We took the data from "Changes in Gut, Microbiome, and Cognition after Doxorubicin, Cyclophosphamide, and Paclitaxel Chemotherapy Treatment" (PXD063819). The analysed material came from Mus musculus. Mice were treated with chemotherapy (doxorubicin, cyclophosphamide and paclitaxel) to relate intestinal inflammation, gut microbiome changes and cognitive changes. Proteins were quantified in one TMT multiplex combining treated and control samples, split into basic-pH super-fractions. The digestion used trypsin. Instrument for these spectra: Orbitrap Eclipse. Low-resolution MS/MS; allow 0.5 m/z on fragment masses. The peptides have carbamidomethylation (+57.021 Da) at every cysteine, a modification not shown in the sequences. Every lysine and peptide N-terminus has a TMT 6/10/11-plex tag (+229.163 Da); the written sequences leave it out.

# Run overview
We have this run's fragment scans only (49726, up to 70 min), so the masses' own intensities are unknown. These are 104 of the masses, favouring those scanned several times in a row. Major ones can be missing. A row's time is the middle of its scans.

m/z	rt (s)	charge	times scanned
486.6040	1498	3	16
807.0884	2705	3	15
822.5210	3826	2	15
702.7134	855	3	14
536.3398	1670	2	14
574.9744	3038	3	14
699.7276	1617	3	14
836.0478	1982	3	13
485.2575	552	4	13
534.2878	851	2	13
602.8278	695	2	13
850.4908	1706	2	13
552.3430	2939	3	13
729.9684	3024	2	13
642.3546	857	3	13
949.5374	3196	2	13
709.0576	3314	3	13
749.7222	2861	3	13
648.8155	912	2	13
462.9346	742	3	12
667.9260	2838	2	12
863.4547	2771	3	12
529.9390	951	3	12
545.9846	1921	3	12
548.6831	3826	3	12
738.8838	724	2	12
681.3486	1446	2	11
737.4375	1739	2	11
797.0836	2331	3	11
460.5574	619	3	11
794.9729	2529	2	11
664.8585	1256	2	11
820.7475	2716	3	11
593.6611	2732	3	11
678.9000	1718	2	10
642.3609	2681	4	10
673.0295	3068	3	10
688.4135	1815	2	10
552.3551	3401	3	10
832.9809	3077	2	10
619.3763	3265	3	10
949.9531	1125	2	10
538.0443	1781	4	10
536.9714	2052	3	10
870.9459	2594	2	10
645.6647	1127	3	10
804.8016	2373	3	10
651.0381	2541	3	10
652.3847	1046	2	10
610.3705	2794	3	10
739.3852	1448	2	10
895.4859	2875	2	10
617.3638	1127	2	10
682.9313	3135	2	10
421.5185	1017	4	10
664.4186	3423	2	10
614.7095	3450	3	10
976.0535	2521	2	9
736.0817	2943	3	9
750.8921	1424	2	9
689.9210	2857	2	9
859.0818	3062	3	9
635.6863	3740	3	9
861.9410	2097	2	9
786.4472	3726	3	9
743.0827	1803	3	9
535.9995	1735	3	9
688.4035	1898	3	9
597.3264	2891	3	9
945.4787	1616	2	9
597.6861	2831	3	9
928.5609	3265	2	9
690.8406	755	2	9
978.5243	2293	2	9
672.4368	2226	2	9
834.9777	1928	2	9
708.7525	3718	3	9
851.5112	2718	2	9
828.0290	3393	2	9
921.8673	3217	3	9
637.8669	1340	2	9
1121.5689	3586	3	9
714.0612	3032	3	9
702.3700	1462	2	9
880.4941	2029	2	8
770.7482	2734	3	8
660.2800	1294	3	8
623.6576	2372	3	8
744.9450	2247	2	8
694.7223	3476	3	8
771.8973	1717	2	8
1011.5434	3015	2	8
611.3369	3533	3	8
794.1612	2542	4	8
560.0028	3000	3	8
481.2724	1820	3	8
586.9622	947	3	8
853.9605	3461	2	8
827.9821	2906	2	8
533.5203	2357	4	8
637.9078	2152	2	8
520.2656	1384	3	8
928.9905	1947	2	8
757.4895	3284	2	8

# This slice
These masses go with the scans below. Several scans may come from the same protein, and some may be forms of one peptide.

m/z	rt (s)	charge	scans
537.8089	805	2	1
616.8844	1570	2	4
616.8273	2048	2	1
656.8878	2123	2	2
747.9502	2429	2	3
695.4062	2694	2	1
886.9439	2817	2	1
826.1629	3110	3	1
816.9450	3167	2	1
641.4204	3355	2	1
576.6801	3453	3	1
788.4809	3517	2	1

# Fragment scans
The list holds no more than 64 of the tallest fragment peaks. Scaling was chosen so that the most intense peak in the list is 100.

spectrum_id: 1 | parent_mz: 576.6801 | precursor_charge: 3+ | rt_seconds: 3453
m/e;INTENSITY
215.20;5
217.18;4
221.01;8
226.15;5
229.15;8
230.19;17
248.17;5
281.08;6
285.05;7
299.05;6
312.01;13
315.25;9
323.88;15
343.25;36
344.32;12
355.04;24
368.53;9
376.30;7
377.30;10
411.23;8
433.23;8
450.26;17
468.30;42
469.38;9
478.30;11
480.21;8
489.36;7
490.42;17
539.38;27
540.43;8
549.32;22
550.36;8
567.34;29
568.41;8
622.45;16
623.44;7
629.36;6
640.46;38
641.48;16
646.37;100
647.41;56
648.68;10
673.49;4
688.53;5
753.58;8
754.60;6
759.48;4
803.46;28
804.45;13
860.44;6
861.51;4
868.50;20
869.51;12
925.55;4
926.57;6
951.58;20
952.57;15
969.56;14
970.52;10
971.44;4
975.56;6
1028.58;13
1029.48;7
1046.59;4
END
Peaks accounted for: y3 (450.26), y4 (549.32), y5 (646.37), y5²⁺ (323.88), y6 (759.48), y7 (860.44), y8 (975.56), b1 (343.25), b3 (539.38), b4 (640.46), b5 (753.58), b5²⁺ (377.30), b6 (868.50), b7 (969.56), y3-NH3 (433.23), y5-NH3 (629.36), b4-H2O (622.45), b7-H2O (951.58), a1 (315.25), b3+i (540.43), y4+i (550.36), b4-H2O+i (623.44), b4+i (641.48), y7+i (861.51), b6+i (869.51), b7-H2O+i (952.57), b7+i (970.52)
Suggested sequence: IPVTLDTIPVFQR, 99%

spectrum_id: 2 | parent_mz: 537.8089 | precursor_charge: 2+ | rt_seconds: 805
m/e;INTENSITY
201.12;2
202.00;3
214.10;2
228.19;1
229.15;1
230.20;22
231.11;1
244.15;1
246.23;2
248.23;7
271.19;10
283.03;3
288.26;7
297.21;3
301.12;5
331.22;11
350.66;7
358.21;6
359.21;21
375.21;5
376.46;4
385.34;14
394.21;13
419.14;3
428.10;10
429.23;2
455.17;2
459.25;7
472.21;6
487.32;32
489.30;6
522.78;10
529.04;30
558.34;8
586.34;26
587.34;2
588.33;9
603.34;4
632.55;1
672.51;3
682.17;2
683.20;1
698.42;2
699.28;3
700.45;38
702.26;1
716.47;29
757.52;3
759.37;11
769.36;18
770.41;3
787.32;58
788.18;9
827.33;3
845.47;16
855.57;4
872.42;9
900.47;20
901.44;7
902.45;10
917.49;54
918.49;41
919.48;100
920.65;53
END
Peaks accounted for: y2 (288.26), y3 (375.21), y4 (489.30), y5 (588.33), y6 (716.47), b1 (359.21), b2 (487.32), b3 (586.34), b4 (700.45), b5 (787.32), b6 (900.47), y2-NH3 (271.19), y3-NH3 (358.21), y4-NH3 (472.21), y6-H2O (698.42), y6-NH3 (699.28), b5-H2O (769.36), a1 (331.22), a2 (459.25), a3 (558.34), precursor-H2O²⁺ (529.04), b3+i (587.34), b5+i (788.18), b6+i (901.44)
Suggested sequence: EQVNSIR, 98%

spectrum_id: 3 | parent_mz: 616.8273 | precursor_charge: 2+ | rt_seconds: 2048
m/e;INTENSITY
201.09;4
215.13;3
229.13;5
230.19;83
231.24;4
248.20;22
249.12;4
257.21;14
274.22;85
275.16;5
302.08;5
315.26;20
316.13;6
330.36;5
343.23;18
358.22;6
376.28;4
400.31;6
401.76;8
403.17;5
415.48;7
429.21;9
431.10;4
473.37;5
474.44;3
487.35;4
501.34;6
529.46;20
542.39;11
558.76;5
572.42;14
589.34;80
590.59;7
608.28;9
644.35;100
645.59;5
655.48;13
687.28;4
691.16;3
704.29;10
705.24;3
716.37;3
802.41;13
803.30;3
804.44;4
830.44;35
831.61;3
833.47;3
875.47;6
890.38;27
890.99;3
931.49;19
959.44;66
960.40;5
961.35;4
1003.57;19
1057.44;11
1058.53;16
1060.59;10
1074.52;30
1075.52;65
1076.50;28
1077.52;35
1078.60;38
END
Peaks accounted for: y2 (274.22), y3 (403.17), y4 (589.34), y5 (704.29), y6 (833.47), y7 (890.38), b1 (343.23), b2 (400.31), b3 (529.46), b4 (644.35), b5 (830.44), b6 (959.44), b7 (1058.53), y2-NH3 (257.21), y5-NH3 (687.28), a1 (315.26), a3 (501.34), a5 (802.41), a6 (931.49), y5+i (705.24), b5+i (831.61), b6+i (960.40)
Suggested sequence: IGEDWEVR, 99%

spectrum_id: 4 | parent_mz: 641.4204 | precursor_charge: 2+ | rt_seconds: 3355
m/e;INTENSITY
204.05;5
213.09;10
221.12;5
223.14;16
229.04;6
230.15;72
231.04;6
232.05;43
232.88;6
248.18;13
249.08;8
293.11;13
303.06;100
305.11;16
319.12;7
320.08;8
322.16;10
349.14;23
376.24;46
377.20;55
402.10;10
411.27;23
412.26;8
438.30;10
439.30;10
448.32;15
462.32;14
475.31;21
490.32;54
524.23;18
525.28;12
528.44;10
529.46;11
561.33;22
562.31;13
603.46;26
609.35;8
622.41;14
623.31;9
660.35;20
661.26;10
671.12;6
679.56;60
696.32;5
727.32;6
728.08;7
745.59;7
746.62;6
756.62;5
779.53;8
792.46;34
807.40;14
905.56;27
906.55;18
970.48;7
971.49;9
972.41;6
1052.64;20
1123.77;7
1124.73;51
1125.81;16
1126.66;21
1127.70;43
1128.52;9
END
Peaks accounted for: y1 (376.24), y2 (475.31), y3 (622.41), y4 (679.56), y5 (792.46), y6 (905.56), b1 (377.20), b2 (490.32), b3 (603.46), b4 (660.35), b5 (807.40), b6 (906.55), a1 (349.14), a2 (462.32), b4+i (661.26)
Suggested sequence: FLIGFVK, 99%

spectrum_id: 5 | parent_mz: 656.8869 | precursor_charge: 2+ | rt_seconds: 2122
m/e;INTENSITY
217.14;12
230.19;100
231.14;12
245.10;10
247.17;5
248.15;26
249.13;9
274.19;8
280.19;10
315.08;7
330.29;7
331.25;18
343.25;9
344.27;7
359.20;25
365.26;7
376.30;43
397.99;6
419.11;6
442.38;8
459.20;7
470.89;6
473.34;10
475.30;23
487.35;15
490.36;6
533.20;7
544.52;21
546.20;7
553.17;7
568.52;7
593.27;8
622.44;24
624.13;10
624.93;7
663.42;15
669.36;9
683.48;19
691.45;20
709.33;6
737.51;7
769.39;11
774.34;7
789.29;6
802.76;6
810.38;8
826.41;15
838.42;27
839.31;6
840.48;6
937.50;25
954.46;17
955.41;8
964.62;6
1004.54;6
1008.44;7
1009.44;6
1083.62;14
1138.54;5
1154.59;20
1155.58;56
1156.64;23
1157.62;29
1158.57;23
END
Peaks accounted for: y1 (376.30), y2 (475.30), y3 (622.44), y4 (769.39), y5 (826.41), y6 (954.46), b1 (359.20), b2 (487.35), b3 (544.52), b4 (691.45), b5 (838.42), b6 (937.50), a1 (331.25), a2 (459.20), b5+i (839.31), y6+i (955.41)
Suggested sequence: EQGFFVK, 99%

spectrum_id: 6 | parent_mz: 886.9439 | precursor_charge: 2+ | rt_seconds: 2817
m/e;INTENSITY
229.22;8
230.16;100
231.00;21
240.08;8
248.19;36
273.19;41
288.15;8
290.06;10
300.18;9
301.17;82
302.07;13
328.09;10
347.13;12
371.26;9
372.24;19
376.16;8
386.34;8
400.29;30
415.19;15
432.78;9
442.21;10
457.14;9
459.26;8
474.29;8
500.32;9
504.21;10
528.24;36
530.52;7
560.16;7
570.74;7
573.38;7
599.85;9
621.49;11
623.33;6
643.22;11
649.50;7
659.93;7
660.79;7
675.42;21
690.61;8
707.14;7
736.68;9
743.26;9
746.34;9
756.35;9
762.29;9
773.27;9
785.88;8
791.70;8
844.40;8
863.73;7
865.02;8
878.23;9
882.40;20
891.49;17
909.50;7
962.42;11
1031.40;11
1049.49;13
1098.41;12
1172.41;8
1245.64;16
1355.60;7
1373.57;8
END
Peaks accounted for: y2 (290.06), y7 (882.40), y9 (1098.41), y10 (1245.64), y10²⁺ (623.33), y11 (1373.57), b1 (301.17), b2 (400.29), b3 (528.24), b4 (675.42), b5 (762.29), b6 (891.49), b7 (962.42), b8 (1049.49), y3-NH3 (459.26), y4-NH3 (560.16), y5-NH3 (707.14), y11-H2O (1355.60), b8-H2O (1031.40), a1 (273.19), a2 (372.24), a3 (500.32), precursor-H2O²⁺ (878.23)
Suggested sequence: AVQFSEASFTWDR, 99%

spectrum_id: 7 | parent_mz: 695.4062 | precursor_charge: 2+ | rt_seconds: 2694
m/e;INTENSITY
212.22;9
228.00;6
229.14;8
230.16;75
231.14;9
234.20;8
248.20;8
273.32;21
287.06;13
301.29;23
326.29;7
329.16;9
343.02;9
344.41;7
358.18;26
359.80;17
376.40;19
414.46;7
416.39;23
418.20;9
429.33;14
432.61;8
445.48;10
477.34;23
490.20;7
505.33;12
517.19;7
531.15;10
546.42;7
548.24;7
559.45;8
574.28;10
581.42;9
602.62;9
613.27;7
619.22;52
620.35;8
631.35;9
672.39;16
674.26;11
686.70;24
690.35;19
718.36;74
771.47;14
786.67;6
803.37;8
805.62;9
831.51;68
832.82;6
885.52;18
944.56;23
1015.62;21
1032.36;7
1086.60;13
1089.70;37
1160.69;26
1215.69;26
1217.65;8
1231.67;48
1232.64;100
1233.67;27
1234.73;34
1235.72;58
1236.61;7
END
Peaks accounted for: y5 (559.45), y6 (672.39), y7 (771.47), y8 (885.52), y10 (1089.70), b1 (301.29), b2 (358.18), b3 (505.33), b4 (619.22), b5 (718.36), b6 (831.51), b7 (944.56), b8 (1015.62), b9 (1086.60), b10 (1215.69), y2-NH3 (287.06), a1 (273.32), a3 (477.34), precursor-H2O²⁺ (686.70), b4+i (620.35)
Suggested sequence: AGFNVLLAAER, 99%

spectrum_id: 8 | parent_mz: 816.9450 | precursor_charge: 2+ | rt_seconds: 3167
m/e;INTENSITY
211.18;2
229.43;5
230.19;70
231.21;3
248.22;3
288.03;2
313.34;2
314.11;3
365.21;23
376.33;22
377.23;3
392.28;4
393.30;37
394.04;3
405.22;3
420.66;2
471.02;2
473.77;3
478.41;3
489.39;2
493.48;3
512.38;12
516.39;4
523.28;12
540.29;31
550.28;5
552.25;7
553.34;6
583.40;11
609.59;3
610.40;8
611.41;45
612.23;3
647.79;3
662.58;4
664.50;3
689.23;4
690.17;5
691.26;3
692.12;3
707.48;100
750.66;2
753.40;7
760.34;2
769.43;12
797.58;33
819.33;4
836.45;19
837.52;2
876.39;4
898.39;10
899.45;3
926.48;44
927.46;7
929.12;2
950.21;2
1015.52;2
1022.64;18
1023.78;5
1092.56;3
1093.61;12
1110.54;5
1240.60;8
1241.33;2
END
Peaks accounted for: y1 (376.33), y2 (523.28), y3 (610.40), y4 (707.48), y5 (836.45), y6 (1022.64), y7 (1093.61), y8 (1240.60), b1 (393.30), b2 (540.29), b3 (611.41), b4 (797.58), b5 (926.48), b7 (1110.54), b7-H2O (1092.56), a1 (365.21), a2 (512.38), a3 (583.40), a4 (769.43), a5 (898.39), y1+i (377.23), b3+i (612.23), y5+i (837.52), b5+i (927.46), y6+i (1023.78)
Suggested sequence: YFAWEPSFK, 99%

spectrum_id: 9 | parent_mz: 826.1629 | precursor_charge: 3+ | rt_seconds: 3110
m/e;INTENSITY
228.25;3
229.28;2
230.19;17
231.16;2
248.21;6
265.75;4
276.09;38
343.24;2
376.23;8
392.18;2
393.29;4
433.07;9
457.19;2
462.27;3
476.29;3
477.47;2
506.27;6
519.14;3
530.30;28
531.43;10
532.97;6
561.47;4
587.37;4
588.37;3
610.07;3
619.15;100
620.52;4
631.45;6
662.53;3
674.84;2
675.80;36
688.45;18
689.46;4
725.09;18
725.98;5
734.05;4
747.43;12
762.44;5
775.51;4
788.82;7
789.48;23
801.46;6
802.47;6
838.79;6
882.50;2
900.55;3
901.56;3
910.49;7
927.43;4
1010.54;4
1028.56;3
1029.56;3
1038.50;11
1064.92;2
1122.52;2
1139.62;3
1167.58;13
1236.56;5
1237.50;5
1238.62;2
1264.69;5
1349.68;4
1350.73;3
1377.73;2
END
Peaks accounted for: y1 (376.23), y3 (530.30), y3²⁺ (265.75), y4 (631.45), y5 (688.45), y6 (801.46), y7 (900.55), y8 (1028.56), b1 (587.37), b4²⁺ (476.29), b7 (1236.56), b7²⁺ (619.15), b8 (1349.68), b8²⁺ (675.80), b9²⁺ (725.09), b10²⁺ (788.82), y7-H2O (882.50), y8-H2O (1010.54), b3²⁺ or y2 (433.07), y3+i (531.43), y5+i (689.46), b8+i (1350.73)
Suggested sequence: KYNSLGDLVQVLGTPGK, 99%

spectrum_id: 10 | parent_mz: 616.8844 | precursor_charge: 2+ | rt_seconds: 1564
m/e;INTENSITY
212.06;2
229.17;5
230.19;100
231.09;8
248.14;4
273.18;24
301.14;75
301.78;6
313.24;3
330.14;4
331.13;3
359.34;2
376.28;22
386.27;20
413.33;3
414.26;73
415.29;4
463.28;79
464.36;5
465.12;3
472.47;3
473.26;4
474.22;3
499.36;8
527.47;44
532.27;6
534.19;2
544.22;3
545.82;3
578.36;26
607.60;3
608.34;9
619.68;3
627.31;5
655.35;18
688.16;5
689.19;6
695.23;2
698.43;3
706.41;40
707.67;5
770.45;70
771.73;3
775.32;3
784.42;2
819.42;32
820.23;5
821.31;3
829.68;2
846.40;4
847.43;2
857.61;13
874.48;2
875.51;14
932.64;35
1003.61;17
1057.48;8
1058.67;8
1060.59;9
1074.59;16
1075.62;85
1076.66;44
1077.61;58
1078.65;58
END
Peaks accounted for: y1 (376.28), y2 (463.28), y3 (578.36), y4 (706.41), y5 (819.42), y6 (932.64), b1 (301.14), b2 (414.26), b3 (527.47), b4 (655.35), b5 (770.45), b6 (857.61), y1-NH3 (359.34), a1 (273.18), a2 (386.27), a3 (499.36), b2+i (415.29), y2+i (464.36), y5+i (820.23)
Suggested sequence: ALLQDSK, 99%

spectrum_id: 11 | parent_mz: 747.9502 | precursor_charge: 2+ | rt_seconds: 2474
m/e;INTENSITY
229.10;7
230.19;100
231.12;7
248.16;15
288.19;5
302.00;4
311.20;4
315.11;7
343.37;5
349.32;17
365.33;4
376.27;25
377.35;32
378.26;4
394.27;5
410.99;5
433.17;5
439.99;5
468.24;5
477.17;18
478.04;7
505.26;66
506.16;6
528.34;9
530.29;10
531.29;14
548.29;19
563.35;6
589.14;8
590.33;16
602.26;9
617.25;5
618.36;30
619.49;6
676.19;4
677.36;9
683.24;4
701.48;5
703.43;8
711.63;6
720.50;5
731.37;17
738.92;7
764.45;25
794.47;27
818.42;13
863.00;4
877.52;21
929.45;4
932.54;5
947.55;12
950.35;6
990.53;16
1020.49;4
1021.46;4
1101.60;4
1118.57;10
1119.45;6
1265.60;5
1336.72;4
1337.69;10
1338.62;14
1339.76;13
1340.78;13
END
Peaks accounted for: y1 (376.27), y3 (548.29), y4 (677.36), y5 (764.45), y6 (877.52), y7 (990.53), y8 (1118.57), b1 (377.35), b2 (505.26), b3 (618.36), b4 (731.37), b5 (818.42), b6 (947.55), y3-H2O (530.29), y3-NH3 (531.29), b6-H2O (929.45), a1 (349.32), a3 (590.33), a4 (703.43), a2 or y2 (477.17), precursor-H2O²⁺ (738.92), b1+i (378.26), b2+i (506.16), b3+i (619.49)
Suggested sequence: FQIISEATK, 99%

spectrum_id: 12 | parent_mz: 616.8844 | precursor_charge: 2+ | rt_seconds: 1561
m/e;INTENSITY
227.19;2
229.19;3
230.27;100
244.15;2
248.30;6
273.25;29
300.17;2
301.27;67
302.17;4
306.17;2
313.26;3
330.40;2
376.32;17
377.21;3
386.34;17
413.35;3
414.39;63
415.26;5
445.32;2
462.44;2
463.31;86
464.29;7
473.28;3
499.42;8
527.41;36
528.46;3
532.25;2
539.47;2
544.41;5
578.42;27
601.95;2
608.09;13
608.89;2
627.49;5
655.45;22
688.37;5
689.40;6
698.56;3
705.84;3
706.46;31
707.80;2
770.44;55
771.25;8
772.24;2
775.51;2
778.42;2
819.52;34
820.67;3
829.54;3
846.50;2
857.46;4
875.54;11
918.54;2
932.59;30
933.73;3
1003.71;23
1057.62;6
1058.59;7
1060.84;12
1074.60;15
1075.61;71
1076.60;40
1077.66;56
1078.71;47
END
Same precursor as scan 10 and at about the same time. Recurring here: scan 10's b5, b6, y1, y2, y3, y4, y5 and y6.
Peaks accounted for: y1 (376.32), y2 (463.31), y3 (578.42), y4 (706.46), y5 (819.52), y6 (932.59), b1 (301.27), b2 (414.39), b3 (527.41), b4 (655.45), b5 (770.44), b6 (857.46), y2-H2O (445.32), y4-H2O (688.37), y4-NH3 (689.40), a1 (273.25), a2 (386.34), a3 (499.42), a4 (627.49), a6 (829.54), precursor-H2O²⁺ (608.09), y1+i (377.21), b2+i (415.26), y2+i (464.29), b3+i (528.46), b5+i (771.25), y5+i (820.67), y6+i (933.73)
Suggested sequence: ALLQDSK, 99%

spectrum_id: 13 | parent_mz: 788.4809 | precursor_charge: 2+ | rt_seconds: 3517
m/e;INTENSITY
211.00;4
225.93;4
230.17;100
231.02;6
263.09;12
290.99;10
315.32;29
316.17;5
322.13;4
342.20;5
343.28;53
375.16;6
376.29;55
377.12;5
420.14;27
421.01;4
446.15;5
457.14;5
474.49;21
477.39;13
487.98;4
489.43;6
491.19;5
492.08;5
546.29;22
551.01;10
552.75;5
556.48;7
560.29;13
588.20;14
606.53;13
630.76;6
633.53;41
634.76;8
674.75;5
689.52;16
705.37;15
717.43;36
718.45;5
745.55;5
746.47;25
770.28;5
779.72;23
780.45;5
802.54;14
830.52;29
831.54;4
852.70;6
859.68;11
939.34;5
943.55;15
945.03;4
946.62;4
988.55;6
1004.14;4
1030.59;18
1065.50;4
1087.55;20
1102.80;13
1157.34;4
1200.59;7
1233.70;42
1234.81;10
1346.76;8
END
Peaks accounted for: y1 (376.29), y2 (489.43), y3 (546.29), y4 (633.53), y5 (746.47), y6 (859.68), y7 (988.55), y8 (1102.80), y9 (1233.70), b1 (343.28), b2 (474.49), b3 (588.20), b4 (717.43), b5 (830.52), b6 (943.55), b7 (1030.59), b8 (1087.55), b9 (1200.59), a1 (315.32), a3 (560.29), a4 (689.52), precursor-H2O²⁺ (779.72), y1+i (377.12), b4+i (718.45), b5+i (831.54), y9+i (1234.81)
Suggested sequence: IMNEILSGIK, 99%

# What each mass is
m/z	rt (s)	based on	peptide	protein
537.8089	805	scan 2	EQVNSIR	Abcc2 (or a close relative)
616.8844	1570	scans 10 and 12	ALLQDSK	Abcc2
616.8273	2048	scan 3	IGEDWEVR	Ganc
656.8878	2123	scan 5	EQGFFVK	Ganc
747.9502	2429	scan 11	FQIISEATK	Ganc
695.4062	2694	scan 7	AGFNVLLAAER	Trim36
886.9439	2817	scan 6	AVQFSEASFTWDR	Abcc2
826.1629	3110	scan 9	KYNSLGDLVQVLGTPGK	Nhlrc3
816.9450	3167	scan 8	YFAWEPSFK	Abcc2
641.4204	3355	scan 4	FLIGFVK	Abcc2
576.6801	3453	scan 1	IPVTLDTIPVFQR	Ganc
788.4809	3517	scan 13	IMNEILSGIK	Abcc2

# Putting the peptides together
- Scans 1, 3, 5 and 11: 4 peptides of Neutral alpha-glucosidase C (Ganc, Q8BVW0). These scans cover residues 59-67, 438-444, 746-758 and 889-896 of its 898 residues.
- Scans 2, 4, 6, 8, 10, 12 and 13: 6 peptides of ATP-binding cassette sub-family C member 2 (Abcc2, Q8VI47). These scans cover residues 152-158, 343-349, 499-508, 512-527 and 634-646 of its 1543 residues. 1 of the peptides could also come from a close relative.